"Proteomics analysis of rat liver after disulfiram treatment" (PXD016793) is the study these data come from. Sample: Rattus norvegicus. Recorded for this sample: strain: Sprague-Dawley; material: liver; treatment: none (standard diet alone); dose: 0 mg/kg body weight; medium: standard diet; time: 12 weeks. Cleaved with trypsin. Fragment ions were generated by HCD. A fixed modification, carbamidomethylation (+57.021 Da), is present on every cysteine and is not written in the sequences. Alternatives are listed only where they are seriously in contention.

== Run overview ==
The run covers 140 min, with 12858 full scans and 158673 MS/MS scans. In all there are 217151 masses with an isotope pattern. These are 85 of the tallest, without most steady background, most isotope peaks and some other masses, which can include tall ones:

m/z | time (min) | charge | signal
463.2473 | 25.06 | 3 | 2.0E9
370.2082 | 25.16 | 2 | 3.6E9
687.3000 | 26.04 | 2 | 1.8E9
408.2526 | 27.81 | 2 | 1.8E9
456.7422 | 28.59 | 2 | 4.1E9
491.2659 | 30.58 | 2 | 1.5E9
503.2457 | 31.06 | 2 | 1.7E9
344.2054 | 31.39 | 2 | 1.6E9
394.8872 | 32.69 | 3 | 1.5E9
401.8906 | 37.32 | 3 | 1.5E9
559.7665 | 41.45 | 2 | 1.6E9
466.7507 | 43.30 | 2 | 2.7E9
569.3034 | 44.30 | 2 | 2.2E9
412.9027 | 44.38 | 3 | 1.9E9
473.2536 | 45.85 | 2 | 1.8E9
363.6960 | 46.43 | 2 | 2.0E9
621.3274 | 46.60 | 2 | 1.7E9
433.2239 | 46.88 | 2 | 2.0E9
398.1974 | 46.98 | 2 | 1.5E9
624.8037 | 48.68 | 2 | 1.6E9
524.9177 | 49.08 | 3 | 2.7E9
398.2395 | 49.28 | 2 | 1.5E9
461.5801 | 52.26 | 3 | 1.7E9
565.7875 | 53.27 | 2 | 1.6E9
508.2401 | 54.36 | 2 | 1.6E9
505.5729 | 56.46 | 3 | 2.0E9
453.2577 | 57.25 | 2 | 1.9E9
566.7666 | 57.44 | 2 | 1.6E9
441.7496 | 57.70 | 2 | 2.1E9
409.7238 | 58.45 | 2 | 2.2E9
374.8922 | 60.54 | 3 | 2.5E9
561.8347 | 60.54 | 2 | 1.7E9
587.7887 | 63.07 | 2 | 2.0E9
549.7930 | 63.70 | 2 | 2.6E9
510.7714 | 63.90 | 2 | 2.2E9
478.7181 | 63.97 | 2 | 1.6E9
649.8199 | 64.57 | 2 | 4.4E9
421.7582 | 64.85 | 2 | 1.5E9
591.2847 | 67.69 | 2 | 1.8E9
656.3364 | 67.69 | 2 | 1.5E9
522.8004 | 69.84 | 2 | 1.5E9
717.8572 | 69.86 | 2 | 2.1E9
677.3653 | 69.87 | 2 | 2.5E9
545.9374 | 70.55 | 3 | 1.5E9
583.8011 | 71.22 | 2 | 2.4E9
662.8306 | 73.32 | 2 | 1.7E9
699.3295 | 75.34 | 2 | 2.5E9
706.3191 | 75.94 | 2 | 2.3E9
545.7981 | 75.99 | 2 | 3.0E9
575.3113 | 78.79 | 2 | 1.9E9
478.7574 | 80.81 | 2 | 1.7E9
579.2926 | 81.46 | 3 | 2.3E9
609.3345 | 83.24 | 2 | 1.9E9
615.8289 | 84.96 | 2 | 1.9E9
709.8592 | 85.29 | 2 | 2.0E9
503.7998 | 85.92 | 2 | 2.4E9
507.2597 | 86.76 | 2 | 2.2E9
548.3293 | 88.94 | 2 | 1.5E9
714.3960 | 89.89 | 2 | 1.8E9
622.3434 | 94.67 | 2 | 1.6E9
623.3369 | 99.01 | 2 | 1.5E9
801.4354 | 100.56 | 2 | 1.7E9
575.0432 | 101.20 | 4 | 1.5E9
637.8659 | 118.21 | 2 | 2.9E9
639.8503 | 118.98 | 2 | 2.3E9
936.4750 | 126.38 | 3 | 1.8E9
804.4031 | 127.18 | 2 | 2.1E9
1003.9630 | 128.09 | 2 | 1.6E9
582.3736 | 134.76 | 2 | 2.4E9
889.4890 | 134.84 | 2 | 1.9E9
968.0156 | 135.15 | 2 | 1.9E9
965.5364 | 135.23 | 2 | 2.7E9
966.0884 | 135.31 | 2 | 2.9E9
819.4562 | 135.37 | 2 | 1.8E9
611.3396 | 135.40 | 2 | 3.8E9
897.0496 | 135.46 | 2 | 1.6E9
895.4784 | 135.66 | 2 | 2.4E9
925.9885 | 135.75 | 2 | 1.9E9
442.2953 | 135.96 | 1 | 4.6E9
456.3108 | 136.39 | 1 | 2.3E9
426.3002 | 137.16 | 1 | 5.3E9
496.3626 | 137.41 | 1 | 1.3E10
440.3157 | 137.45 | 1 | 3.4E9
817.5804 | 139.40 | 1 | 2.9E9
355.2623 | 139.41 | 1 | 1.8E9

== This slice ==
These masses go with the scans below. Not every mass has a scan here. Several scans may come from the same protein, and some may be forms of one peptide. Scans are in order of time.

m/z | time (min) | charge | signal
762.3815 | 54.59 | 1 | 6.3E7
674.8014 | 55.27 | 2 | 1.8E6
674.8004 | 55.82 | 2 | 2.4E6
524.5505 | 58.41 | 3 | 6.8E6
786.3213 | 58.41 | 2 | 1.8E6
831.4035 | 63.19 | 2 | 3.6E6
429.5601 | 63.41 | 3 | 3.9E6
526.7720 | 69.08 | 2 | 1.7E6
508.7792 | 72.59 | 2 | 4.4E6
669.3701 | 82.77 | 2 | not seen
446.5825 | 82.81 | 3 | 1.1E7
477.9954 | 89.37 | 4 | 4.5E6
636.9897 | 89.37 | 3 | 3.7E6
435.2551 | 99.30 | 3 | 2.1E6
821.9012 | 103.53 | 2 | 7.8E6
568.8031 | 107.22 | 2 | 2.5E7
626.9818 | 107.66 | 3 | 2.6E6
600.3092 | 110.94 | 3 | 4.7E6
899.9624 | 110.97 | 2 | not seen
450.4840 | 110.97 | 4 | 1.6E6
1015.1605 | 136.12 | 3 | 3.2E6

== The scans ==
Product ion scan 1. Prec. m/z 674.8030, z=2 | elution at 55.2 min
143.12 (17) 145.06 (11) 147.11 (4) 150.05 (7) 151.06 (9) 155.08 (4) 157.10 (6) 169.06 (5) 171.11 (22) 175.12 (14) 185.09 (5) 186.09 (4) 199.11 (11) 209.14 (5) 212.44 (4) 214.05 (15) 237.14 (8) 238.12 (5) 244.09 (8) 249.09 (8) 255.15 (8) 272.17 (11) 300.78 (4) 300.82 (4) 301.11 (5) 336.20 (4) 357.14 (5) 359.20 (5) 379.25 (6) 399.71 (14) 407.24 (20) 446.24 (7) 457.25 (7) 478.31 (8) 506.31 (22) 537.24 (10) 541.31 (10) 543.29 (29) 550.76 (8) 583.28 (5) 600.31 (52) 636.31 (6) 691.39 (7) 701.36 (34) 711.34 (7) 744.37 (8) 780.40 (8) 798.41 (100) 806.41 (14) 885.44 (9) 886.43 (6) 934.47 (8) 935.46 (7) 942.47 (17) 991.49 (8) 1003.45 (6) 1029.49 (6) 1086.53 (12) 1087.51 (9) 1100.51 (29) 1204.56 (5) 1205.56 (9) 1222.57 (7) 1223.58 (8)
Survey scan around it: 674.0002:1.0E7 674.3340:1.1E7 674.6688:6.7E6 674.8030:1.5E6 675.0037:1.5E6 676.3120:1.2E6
Assigned peaks: y1+ +R at 175.12; y4+ +PNA at 457.25; y6+ +WT at 744.37; y9+ +GSD at 1003.45; y10+ +P at 1100.51; y10++ at 550.76; b2+ +TM[Oxidation] at 249.09; b2-CH4SO+ at 185.09
Peptide call: TM[Oxidation]PGSDWTPNAR
Probability correct: 90%
Source protein: Methionine--tRNA ligase, cytoplasmic (Mars1, D3Z941)
Probably mixed in: GLVHVGQDQGSGSPTGPSSPR, 3+, precursor 674.00. Ions: b2+ at 171.11; y3+ at 359.20; b4+ at 407.24; y4+ at 446.24; b5+ at 506.31; y5+ at 543.29; y6+ at 600.31; b7+ at 691.39; y7+ at 701.36; y8+ at 798.41; b8+ at 806.41; y9+ at 885.44; b9+ at 934.47; y10+ at 942.47; b10+ at 991.49; y11+ at 1029.49

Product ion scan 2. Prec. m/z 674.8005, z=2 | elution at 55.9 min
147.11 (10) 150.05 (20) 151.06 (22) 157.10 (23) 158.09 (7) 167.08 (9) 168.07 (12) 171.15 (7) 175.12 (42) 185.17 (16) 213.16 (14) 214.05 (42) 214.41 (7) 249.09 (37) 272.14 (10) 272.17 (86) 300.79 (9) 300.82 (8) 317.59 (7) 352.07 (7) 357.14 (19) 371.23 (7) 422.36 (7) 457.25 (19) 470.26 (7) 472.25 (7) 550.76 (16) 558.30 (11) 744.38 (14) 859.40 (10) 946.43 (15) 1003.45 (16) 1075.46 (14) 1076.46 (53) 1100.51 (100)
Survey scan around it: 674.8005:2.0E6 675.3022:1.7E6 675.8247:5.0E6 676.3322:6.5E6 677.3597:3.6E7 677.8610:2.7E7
Same precursor as scan 1. The peaks in common include scan 1's b2+, y1+, y4+, y6+, y9+, y10+ and y10++.
Assigned peaks: y1+ +R at 175.12; y4+ +PNA at 457.25; y5+ +T at 558.30; y6+ +W at 744.38; y7+ +D at 859.40; y8+ +S at 946.43; y9+ +G at 1003.45; y10+ +P at 1100.51; y10++ at 550.76; b2+ +TM[Oxidation] at 249.09; y1-NH3+ at 158.09; int PGSD at 357.14
Peptide call: TM[Oxidation]PGSDWTPNAR
Probability correct: 99%
Source protein: Methionine--tRNA ligase, cytoplasmic (Mars1, D3Z941)

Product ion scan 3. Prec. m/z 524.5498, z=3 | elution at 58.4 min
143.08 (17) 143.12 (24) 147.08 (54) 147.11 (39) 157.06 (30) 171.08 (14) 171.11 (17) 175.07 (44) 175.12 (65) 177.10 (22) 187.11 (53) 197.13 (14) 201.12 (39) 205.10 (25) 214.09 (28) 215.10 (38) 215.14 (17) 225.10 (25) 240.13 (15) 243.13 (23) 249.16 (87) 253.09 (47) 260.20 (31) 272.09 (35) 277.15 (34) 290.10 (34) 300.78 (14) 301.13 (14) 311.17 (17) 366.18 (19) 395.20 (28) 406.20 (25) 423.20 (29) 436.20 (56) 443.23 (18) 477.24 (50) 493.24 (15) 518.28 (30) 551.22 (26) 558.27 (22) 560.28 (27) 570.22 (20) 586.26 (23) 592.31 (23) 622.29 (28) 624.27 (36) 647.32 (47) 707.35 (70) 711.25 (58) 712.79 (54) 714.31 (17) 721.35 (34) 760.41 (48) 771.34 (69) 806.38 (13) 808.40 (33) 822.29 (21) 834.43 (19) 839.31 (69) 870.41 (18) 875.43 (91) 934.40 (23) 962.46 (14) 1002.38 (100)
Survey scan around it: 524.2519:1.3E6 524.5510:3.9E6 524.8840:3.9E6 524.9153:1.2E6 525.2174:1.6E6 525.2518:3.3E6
Assigned peaks: y1+ +R at 175.12; y3+ +CT at 436.20; y4+ +D at 551.22; y5+ +C at 711.25; y6+ +Q at 839.31; y7+ +Y at 1002.38; y8++ +H at 570.22; y11++ +GLD at 712.79; b2+ +FG at 205.10; y6-NH3+ at 822.29; a2+ at 177.10; int LDH at 366.18; int GLDH at 423.20
Peptide call: FGLDHYQCDCTR
Probability correct: 99%
Source protein: Prostaglandin G/H synthase 1 (Ptgs1, Q63921)
Probably mixed in: SSDLEEELK, 2+, precursor 525.25. Ions: y1+ at 147.11; b2+ at 175.07; y2+ at 260.20; b3+ at 290.10; y4+ at 518.28; y5+ at 647.32; y6+ at 760.41; y7+ at 875.43; y8+ at 962.46

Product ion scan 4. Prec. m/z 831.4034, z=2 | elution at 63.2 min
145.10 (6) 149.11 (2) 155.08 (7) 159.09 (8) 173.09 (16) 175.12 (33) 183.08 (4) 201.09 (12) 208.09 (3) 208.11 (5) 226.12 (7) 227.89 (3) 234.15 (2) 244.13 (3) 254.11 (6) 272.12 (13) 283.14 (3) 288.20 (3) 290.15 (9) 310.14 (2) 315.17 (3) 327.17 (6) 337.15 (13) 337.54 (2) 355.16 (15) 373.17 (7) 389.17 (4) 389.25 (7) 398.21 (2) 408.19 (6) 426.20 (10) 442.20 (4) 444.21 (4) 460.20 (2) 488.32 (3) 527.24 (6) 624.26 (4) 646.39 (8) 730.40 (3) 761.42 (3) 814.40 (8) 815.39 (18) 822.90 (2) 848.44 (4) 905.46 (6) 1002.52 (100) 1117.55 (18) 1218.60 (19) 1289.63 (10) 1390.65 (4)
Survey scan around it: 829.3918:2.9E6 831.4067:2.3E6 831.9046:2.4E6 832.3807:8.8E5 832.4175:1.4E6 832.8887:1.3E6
Assigned peaks: y1+ +R at 175.12; y2+ +L at 288.20; y3+ +T at 389.25; y4+ +V at 488.32; y6+ +SA at 646.39; y7+ +D at 761.42; y8+ +S at 848.44; y9+ +G at 905.46; y10+ +P at 1002.52; y11+ +D at 1117.55; y12+ +T at 1218.60; y13+ +A at 1289.63; b2+ +EA at 201.09; b3+ +A at 272.12; b4+ +T at 373.17; b5+ +A at 444.21; b2-H2O+ at 183.08; b3-H2O+ at 254.11; b4-H2O+ at 355.16; b5-H2O+ at 426.20; b6-H2O+ at 527.24; a2+ at 173.09; a3+ at 244.13; precursor-NH3++ at 822.90; int PG at 155.08; int AATA at 315.17; int TATD at 389.17
Peptide call: EAATATDPGSDSAVTLR
Probability correct: 99%
Source protein: Solute carrier family 30, member 10 (Slc30a10, D3ZJB7)

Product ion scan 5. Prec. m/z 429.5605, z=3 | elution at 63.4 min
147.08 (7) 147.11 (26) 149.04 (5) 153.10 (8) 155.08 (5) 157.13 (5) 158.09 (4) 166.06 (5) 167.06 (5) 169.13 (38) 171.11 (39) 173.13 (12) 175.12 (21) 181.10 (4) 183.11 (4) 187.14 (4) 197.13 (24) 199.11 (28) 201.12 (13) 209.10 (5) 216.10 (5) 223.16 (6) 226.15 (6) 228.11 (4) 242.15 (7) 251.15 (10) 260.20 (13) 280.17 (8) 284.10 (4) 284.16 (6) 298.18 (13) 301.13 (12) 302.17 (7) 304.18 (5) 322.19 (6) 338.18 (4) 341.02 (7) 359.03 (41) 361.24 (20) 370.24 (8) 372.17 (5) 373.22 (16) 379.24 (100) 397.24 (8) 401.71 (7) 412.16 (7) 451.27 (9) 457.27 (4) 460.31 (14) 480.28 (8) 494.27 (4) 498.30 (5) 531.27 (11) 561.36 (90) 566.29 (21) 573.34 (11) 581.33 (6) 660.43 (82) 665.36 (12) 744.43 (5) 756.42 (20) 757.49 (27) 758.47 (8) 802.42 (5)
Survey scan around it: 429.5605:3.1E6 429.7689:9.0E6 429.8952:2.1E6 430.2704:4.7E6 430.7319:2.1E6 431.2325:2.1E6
Assigned peaks: y1+ +R at 175.12; y2+ +Y at 338.18; y3+ +I at 451.27; y4+ +D at 566.29; y5+ +V at 665.36; y6+ +H at 802.42; y6++ at 401.71; b2+ +YH at 301.13; b3+ +A at 372.17; y1-NH3+ at 158.09
Peptide call: YHAIHVDIYR
Probability correct: 90%
Source protein: Methionine--tRNA ligase, cytoplasmic (Mars1, D3Z941)
Probably mixed in: TPVTVTLK, 2+, precursor 429.77. Ions: y1+ at 147.11; b2+ at 199.11; y2+ at 260.20; b3+ at 298.18; y3+ at 361.24; y4+ at 460.31; y5+ at 561.36; y6+ at 660.43; y7+ at 757.49

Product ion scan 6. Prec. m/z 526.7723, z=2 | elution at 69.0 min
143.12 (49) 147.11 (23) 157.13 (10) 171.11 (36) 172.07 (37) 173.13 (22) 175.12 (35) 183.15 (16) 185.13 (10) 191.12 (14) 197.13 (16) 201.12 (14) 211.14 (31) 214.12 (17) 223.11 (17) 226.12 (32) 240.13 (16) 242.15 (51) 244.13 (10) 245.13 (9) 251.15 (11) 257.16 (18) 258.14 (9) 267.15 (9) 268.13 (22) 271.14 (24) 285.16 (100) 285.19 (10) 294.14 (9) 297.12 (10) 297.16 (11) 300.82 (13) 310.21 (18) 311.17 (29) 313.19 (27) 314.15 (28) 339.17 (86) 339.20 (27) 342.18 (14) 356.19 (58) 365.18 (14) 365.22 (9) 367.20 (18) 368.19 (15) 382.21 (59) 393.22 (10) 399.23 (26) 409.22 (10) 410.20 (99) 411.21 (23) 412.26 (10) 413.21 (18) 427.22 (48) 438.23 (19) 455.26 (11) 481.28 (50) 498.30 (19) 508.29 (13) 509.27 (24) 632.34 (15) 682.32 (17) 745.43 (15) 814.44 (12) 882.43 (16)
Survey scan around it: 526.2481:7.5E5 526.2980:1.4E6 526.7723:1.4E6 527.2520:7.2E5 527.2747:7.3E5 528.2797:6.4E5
Assigned peaks: y1+ +R at 175.12; y6+ at 682.32; y8+ +SI at 882.43; b2+ +VA at 171.11; b3+ +S at 258.14; y2-NH3+ at 245.13; b3-H2O+ at 240.13; a2+ at 143.12
Peptide call: VASISFDASR
Probability correct: 45%
Source protein: Transmembrane protein 131 (Tmem131, A0A8I5ZM29), if the peptide is right

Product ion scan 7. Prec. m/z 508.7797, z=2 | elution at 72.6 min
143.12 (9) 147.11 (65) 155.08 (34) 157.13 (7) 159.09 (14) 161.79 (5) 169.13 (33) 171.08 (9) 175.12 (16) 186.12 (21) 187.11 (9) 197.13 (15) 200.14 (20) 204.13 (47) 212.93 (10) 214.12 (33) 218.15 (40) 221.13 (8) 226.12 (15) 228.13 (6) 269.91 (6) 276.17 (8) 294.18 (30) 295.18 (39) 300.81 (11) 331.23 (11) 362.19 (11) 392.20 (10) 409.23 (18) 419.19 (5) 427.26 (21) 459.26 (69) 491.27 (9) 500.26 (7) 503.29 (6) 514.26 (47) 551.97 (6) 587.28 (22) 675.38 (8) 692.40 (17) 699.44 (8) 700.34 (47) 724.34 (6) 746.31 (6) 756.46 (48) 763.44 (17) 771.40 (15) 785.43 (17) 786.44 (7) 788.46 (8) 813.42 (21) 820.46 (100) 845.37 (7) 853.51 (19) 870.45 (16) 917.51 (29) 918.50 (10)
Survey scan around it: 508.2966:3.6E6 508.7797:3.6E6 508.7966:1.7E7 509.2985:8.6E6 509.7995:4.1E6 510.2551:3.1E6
Assigned peaks: y1+ +K at 147.11; y2+ +G at 204.13; b4+ at 514.26; b5+ +W at 700.34; b6+ +L at 813.42; b7+ +G at 870.45; y2-H2O+ at 186.12; y2-NH3+ at 187.11; a6+ at 785.43; precursor-NH3++ at 500.26; immonium W at 159.09
Peptide call: RLEDWLGK
Probability correct: 65%
Source protein: Methionine--tRNA ligase, cytoplasmic (Mars1, D3Z941), if the peptide is right
Probably mixed in: VPGATM[Oxidation]LLAK, 2+, precursor 508.79. Ions: b2+ at 197.13; y2+ at 218.15; y3+ at 331.23; y6+ at 692.40; y7+ at 763.44; y8+ at 820.46; y9+ at 917.51

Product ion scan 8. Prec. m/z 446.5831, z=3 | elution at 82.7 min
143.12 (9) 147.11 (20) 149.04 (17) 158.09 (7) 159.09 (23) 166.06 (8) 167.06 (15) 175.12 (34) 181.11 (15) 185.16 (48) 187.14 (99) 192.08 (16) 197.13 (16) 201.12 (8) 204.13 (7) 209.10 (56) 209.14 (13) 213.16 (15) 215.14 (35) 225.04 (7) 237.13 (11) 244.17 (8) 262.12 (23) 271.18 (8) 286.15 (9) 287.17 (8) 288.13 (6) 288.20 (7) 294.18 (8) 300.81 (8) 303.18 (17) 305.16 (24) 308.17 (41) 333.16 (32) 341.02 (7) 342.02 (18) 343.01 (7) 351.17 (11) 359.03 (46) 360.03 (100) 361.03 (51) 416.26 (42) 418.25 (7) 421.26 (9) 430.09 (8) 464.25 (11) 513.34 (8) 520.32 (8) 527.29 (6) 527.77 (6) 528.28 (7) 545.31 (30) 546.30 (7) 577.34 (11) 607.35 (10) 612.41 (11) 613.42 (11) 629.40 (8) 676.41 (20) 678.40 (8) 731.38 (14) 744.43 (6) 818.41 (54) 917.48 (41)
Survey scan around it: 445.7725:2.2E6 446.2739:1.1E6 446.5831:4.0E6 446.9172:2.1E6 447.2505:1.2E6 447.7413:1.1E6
Assigned peaks: y1+ +R at 175.12; y2+ +Q at 303.18; y3+ +L at 416.26; y4+ +E at 545.31; y5+ +W at 731.38; y6+ +S at 818.41; y7+ +V at 917.48; y8++ +H at 527.77; b2+ +LV at 213.16; b4+ +AH at 421.26; b5+ +V at 520.32; b6+ +S at 607.35; y1-NH3+ at 158.09; y2-NH3+ at 286.15; y4-H2O+ at 527.29; y4-NH3+ at 528.28; a2+ at 185.16; int VAH at 308.17; immonium W at 159.09
Peptide call: LVAHVSWELQR
Probability correct: 99%
Source protein: Methionine--tRNA ligase, cytoplasmic (Mars1, D3Z941)
Probably mixed in: TLVLLM[Oxidation]GK, 2+, precursor 445.77. Ions: y1+ at 147.11; y2+ at 204.13; b2+ at 215.14; y3+ at 351.17; y4+ at 464.25; y5+ at 577.34; y6+ at 676.41; b7+ at 744.43

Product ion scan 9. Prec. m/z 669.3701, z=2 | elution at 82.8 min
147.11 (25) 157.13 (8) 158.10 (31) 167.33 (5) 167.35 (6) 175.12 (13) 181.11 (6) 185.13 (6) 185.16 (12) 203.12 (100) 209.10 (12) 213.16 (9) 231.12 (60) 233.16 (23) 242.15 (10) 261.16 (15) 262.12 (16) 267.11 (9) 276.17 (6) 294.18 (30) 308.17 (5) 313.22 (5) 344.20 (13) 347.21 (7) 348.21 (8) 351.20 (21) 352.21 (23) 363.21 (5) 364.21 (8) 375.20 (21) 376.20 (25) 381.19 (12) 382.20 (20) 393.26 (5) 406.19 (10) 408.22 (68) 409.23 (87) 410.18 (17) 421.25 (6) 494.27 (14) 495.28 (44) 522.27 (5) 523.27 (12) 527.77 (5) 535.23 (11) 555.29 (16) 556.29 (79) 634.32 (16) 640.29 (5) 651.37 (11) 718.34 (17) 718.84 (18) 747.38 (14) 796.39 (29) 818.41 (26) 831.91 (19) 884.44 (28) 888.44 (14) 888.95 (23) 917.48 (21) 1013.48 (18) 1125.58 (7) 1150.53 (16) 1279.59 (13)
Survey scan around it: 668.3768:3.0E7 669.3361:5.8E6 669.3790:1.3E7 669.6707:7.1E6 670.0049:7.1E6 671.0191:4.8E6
The same neutral mass as scan 8, in a different charge state and at about the same time. Recurring here: that scan's b2+, b4+, y1+, y6+, y7+ and y8++.
Assigned peaks: y1+ +R at 175.12; y6+ at 818.41; y7+ +V at 917.48; y8++ +H at 527.77; y9+ +A at 1125.58; b2+ +LV at 213.16; b4+ +AH at 421.25; a2+ at 185.16; a4+ at 393.26
Peptide call: LVAHVSWELQR
Probability correct: 90%
Source protein: Methionine--tRNA ligase, cytoplasmic (Mars1, D3Z941)
Probably mixed in: MVLAGVGVEHEHLVECAR, 3+, precursor 669.34. Ions: b2+ at 231.12; b3+ at 344.20; y3+ at 406.19; y4+ at 535.23; y6+ at 747.38; y7+ at 884.44; y8+ at 1013.48; y9+ at 1150.53; y10+ at 1279.59

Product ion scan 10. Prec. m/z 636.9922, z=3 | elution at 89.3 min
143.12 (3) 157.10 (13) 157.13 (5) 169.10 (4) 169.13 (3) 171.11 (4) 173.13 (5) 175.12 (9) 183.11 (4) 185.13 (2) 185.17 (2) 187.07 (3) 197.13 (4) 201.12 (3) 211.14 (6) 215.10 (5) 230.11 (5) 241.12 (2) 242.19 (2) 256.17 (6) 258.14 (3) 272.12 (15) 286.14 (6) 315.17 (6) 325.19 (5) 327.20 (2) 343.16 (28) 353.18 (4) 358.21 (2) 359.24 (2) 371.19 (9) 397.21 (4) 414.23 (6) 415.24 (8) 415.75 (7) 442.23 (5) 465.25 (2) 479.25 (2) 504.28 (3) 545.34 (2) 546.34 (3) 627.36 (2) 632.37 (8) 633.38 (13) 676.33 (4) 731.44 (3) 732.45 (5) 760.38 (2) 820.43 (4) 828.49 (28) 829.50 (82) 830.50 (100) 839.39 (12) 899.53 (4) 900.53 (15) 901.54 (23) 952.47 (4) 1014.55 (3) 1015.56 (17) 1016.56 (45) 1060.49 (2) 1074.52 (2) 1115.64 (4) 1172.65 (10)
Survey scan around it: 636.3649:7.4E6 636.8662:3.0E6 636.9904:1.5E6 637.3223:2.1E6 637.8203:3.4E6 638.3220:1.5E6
Assigned peaks: y1+ +R at 175.12; y4+ +SLE at 504.28; y7+ +YGD at 839.39; y8+ +I at 952.47; b2+ +AL at 185.13; b9+ at 820.43; b10++ +H at 479.25; a2+ at 157.13
Peptide call: ALGHGVDLGHIYGDSLER
Probability correct: 90%
Source protein: Prostaglandin G/H synthase 1 (Ptgs1, Q63921)

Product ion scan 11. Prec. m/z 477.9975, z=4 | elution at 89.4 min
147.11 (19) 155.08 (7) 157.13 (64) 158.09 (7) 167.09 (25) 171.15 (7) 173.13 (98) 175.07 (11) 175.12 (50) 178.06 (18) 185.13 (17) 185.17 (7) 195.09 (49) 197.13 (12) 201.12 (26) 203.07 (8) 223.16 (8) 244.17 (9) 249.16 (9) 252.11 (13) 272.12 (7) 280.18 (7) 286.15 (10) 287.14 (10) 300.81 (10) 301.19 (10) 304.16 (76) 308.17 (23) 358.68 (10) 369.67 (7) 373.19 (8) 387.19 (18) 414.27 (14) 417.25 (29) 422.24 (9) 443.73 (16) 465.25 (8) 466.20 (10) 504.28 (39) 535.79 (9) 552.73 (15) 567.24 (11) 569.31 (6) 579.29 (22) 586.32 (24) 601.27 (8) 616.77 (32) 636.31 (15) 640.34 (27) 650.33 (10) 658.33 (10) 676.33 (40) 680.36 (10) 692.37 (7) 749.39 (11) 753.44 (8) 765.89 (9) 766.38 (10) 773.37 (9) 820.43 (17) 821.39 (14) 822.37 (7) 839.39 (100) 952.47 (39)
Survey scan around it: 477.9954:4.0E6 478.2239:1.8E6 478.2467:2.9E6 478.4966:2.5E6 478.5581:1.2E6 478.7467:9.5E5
The same neutral mass as scan 10, in a different charge state and at about the same time. The peaks in common include that scan's b2+, b9+, y1+, y4+, y7+ and y8+.
Assigned peaks: y1+ +R at 175.12; y2+ +E at 304.16; y3+ +L at 417.25; y4+ +S at 504.28; y6+ +GD at 676.33; y7+ +Y at 839.39; y8+ +I at 952.47; y14++ at 765.89; b2+ +AL at 185.13; b7+ at 650.33; b9+ +LG at 820.43; b11++ +HI at 535.79; y1-NH3+ at 158.09; y2-H2O+ at 286.15; y2-NH3+ at 287.14; y7-NH3+ at 822.37; a2+ at 157.13; int GH-CO at 167.09; int SL-CO at 173.13; int DS-CO at 175.07; int GH at 195.09; int SL at 201.12; int DS at 203.07; int GHG at 252.11; int GVD at 272.12; int LGH at 308.17; y14++ isotope at 766.38
Peptide call: ALGHGVDLGHIYGDSLER
Probability correct: 90%
Source protein: Prostaglandin G/H synthase 1 (Ptgs1, Q63921)

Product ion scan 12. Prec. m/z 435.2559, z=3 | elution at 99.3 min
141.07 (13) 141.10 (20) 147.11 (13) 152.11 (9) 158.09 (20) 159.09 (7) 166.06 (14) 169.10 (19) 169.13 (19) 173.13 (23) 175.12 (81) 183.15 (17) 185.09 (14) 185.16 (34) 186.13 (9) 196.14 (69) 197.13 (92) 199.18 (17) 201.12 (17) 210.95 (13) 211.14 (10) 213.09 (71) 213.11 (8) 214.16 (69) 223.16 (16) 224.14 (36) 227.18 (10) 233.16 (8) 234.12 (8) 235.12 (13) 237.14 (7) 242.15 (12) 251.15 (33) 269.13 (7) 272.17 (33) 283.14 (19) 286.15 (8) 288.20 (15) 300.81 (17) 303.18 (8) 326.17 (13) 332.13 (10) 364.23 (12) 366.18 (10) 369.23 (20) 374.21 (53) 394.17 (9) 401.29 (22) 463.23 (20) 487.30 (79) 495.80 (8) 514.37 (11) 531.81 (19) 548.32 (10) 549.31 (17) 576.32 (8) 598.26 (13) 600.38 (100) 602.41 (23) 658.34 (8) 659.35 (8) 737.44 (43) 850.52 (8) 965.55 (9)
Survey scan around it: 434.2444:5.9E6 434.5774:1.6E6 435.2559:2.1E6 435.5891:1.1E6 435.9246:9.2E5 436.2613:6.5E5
Assigned peaks: y1+ +R at 175.12; y2+ +Q at 303.18; y3+ +A at 374.21; y4+ +L at 487.30; y5+ +L at 600.38; y6+ +H at 737.44; y6++ at 369.23; y7+ +I at 850.52; y8+ +D at 965.55; y9++ +P at 531.81; b2+ +QL at 242.15; y1-NH3+ at 158.09; y2-NH3+ at 286.15; b2-H2O+ at 224.14; b5-H2O+ at 549.31; a2+ at 214.16; int LPD at 326.17; int IHL at 364.23; int DIH at 366.18; int PDIH at 463.23; int PDIHL at 576.32
Peptide call: QLPDIHLLAQR
Probability correct: 99%
Source protein: Prostaglandin G/H synthase 1 (Ptgs1, Q63921)

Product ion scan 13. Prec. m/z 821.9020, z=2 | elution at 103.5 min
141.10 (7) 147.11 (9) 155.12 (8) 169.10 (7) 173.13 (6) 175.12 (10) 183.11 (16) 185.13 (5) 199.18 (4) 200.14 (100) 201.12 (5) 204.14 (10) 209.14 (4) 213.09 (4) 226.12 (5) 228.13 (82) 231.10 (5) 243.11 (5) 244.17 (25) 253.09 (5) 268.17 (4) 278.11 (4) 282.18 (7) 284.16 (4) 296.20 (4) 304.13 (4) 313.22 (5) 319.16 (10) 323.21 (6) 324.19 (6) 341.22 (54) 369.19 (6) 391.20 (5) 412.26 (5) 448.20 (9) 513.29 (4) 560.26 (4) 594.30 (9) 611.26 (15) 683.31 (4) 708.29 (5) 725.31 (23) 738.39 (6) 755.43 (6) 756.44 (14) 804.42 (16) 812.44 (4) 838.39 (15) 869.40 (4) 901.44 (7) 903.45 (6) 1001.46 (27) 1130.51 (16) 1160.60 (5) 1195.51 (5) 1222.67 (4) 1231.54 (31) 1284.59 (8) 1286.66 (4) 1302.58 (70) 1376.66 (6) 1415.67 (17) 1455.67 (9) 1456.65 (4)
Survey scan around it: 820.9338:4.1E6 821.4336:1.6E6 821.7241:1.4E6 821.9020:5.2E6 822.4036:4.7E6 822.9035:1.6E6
Assigned peaks: y1+ +K at 147.11; y2+ +G at 204.14; y3+ +D at 319.16; y4+ +E at 448.20; y5+ +Y at 611.26; y6+ +N at 725.31; y7+ +L at 838.39; y8+ +Y at 1001.46; y9+ +E at 1130.51; y10+ +T at 1231.54; y11+ +A at 1302.58; y12+ +I at 1415.67; b2+ +NL at 228.13; b3+ +I at 341.22; b4+ +A at 412.26; b5+ +T at 513.29; y6-NH3+ at 708.29; y11-H2O+ at 1284.59; b3-H2O+ at 323.21; b3-NH3+ at 324.19; a2+ at 200.14; a3+ at 313.22; int IA at 185.13; int TE-H2O at 213.09; int TE at 231.10; int NY at 278.11; int YLN at 391.20
Peptide call: NLIATEYLNYEDGK
Probability correct: 99%
Source protein: Methionine--tRNA ligase, cytoplasmic (Mars1, D3Z941)

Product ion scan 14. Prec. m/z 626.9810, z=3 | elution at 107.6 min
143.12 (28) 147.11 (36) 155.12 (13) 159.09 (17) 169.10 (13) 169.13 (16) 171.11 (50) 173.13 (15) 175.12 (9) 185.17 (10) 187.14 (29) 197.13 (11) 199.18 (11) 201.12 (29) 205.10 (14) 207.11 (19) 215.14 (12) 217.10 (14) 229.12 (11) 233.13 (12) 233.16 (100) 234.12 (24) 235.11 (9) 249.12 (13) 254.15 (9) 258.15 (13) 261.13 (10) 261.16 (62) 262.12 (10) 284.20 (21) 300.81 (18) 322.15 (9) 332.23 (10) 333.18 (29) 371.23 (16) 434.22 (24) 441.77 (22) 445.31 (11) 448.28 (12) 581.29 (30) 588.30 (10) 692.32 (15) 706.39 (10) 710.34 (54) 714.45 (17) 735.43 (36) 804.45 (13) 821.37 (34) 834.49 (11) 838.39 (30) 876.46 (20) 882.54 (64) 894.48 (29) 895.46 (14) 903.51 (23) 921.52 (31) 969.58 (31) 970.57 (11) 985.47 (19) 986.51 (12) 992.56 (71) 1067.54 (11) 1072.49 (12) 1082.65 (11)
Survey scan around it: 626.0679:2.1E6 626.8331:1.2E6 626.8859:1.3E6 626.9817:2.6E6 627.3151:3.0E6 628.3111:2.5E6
Assigned peaks: y1+ +K at 147.11; y3+ +GE at 333.18; y4+ +T at 434.22; y5+ +F at 581.29; y6+ +E at 710.34; y7+ +Q at 838.39; y8+ +F at 985.47; y9+ +S at 1072.49; b2+ +FG at 205.10; b6+ at 706.39; b8+ +TS at 894.48; y6-H2O+ at 692.32; y7-NH3+ at 821.37; b8-H2O+ at 876.46
Peptide call: FGLKPYTSFQEFTGEK
Probability correct: 99%
Source protein: Prostaglandin G/H synthase 1 (Ptgs1, Q63921)

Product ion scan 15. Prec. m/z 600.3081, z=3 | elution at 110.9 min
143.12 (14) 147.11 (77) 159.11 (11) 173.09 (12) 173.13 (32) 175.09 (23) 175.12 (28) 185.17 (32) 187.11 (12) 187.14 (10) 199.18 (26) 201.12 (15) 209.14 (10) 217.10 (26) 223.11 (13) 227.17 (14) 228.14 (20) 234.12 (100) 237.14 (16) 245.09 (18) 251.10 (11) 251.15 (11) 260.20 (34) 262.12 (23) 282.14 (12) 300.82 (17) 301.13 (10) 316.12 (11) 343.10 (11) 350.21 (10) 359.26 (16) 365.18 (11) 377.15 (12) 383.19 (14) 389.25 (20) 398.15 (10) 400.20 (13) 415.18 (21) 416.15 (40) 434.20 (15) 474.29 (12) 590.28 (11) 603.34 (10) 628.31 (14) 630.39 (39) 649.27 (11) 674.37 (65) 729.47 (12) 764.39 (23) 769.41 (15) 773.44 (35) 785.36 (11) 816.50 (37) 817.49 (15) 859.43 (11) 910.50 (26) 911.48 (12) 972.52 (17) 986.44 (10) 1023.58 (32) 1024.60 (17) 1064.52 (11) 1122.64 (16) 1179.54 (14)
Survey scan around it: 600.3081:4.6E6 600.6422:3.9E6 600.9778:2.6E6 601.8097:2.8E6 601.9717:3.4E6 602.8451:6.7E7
Assigned peaks: y1+ +K at 147.11; y2+ +I at 260.20; y3+ +V at 359.26; y4+ +D at 474.29; y5+ +E at 603.34; y6+ +A at 674.37; y7+ +V at 773.44; y8+ +H at 910.50; y9+ +L at 1023.58; y13++ at 769.41; b2+ +NF at 262.12; b3+ +D at 377.15; b2-NH3+ at 245.09; b10-NH3++ at 590.28; a2+ at 234.12; int YHV at 400.20; int VAED at 415.18; int DYH at 416.15
Peptide call: NFDYHVLHVAEDVIK
Probability correct: 99%
Source protein: Prostaglandin G/H synthase 1 (Ptgs1, Q63921)

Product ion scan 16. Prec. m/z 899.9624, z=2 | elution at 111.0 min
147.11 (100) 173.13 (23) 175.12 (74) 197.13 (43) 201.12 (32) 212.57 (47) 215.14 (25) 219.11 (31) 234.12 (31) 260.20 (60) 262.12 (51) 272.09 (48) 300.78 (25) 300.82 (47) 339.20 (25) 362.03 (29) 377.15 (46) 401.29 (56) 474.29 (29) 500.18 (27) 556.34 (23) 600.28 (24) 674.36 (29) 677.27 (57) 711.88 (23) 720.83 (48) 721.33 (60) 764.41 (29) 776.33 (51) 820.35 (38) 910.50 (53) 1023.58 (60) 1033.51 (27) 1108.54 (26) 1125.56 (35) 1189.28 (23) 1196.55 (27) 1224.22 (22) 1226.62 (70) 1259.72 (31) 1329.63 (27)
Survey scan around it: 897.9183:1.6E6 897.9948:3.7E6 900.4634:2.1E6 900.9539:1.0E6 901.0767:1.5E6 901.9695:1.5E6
Same neutral mass as scan 15, at another charge and at about the same time. Recurring here: that scan's b2+, b3+, y1+, y2+, y4+, y6+, y8+ and y9+.
Assigned peaks: y1+ +K at 147.11; y2+ +I at 260.20; y4+ +DV at 474.29; y6+ +AE at 674.36; y8+ +HV at 910.50; y9+ +L at 1023.58; y11+ +HV at 1259.72; y12++ +Y at 711.88; b2+ +NF at 262.12; b3+ +D at 377.15; b5+ +YH at 677.27; b6+ +V at 776.33; b9+ +LHV at 1125.56; b12++ +AED at 720.83; b9-NH3+ at 1108.54; a2+ at 234.12; b12++ isotope at 721.33
Peptide call: NFDYHVLHVAEDVIK
Probability correct: 99%
Source protein: Prostaglandin G/H synthase 1 (Ptgs1, Q63921)

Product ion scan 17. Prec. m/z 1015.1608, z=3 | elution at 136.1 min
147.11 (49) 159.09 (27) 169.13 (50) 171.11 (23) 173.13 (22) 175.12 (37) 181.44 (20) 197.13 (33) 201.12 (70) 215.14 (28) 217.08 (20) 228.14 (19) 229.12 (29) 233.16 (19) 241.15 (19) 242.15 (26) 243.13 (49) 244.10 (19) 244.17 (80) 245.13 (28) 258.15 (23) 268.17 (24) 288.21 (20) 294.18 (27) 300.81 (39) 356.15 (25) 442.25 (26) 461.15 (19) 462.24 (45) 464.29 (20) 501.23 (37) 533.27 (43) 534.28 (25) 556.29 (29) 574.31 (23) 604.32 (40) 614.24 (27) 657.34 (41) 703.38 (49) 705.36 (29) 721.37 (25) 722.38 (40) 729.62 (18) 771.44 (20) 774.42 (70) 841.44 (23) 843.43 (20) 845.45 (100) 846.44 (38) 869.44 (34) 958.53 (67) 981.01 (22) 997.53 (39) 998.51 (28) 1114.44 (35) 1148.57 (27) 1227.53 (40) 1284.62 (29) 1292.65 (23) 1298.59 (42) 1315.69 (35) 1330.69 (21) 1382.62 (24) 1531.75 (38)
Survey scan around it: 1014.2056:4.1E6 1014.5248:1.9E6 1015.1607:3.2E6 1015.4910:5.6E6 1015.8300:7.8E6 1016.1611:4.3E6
Assigned peaks: y1+ +K at 147.11; y3+ +WE at 462.24; y4+ +A at 533.27; y5+ +A at 604.32; y6+ +V at 703.38; y7+ +A at 774.42; y8+ +A at 845.45; y9+ +I at 958.53; y12+ +EDI at 1315.69; y14+ +SE at 1531.75; b2+ +AV at 171.11; b3+ +S at 258.15; b5+ +NE at 501.23; b10+ at 1114.44; b11+ +L at 1227.53; b12+ +A at 1298.59; int AAV at 242.15; int EPE at 356.15; int SEED at 461.15; immonium W at 159.09
Peptide call: AVSNEPEEEELATLSEEDIIAAVAAWEK
Probability correct: 99%
Source protein: Methionine--tRNA ligase, cytoplasmic (Mars1, D3Z941)

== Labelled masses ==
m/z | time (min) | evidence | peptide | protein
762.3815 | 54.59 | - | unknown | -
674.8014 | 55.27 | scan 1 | TM[Oxidation]PGSDWTPNAR | Mars1
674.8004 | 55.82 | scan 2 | TM[Oxidation]PGSDWTPNAR | Mars1
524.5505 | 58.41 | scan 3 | FGLDHYQCDCTR | Ptgs1
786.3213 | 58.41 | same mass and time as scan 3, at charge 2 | FGLDHYQCDCTR | Ptgs1
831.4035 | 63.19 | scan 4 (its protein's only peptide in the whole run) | EAATATDPGSDSAVTLR | Slc30a10 (rests on one peptide)
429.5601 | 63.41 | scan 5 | YHAIHVDIYR | Mars1
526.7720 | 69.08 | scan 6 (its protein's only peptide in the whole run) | VASISFDASR (only a guess) | Tmem131, if the peptide is right (rests on one peptide)
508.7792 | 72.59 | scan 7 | RLEDWLGK (uncertain) | Mars1, if the peptide is right
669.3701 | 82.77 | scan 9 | LVAHVSWELQR | Mars1
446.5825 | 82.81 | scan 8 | LVAHVSWELQR | Mars1
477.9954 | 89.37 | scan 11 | ALGHGVDLGHIYGDSLER | Ptgs1
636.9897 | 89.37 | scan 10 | ALGHGVDLGHIYGDSLER | Ptgs1
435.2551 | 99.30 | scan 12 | QLPDIHLLAQR | Ptgs1
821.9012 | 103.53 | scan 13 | NLIATEYLNYEDGK | Mars1
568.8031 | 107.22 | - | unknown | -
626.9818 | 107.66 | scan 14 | FGLKPYTSFQEFTGEK | Ptgs1
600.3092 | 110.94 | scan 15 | NFDYHVLHVAEDVIK | Ptgs1
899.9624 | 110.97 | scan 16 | NFDYHVLHVAEDVIK | Ptgs1
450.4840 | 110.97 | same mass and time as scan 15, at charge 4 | NFDYHVLHVAEDVIK | Ptgs1
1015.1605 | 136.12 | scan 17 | AVSNEPEEEELATLSEEDIIAAVAAWEK | Mars1

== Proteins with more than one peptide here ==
- Scans 1, 2, 5, 8, 9, 13 and 17: 5 peptides of Methionine--tRNA ligase, cytoplasmic (Mars1, D3Z941). These scans cover residues 217-244, 338-347, 470-481, 582-595 and 683-693 of its 979 residues. Scan 7 may belong here too.
- Scans 3, 10, 11, 12, 14, 15 and 16: 5 peptides of Prostaglandin G/H synthase 1 (Ptgs1, Q63921). These scans cover residues 52-63, 172-182, 225-242, 441-455 and 472-487 of its 602 residues.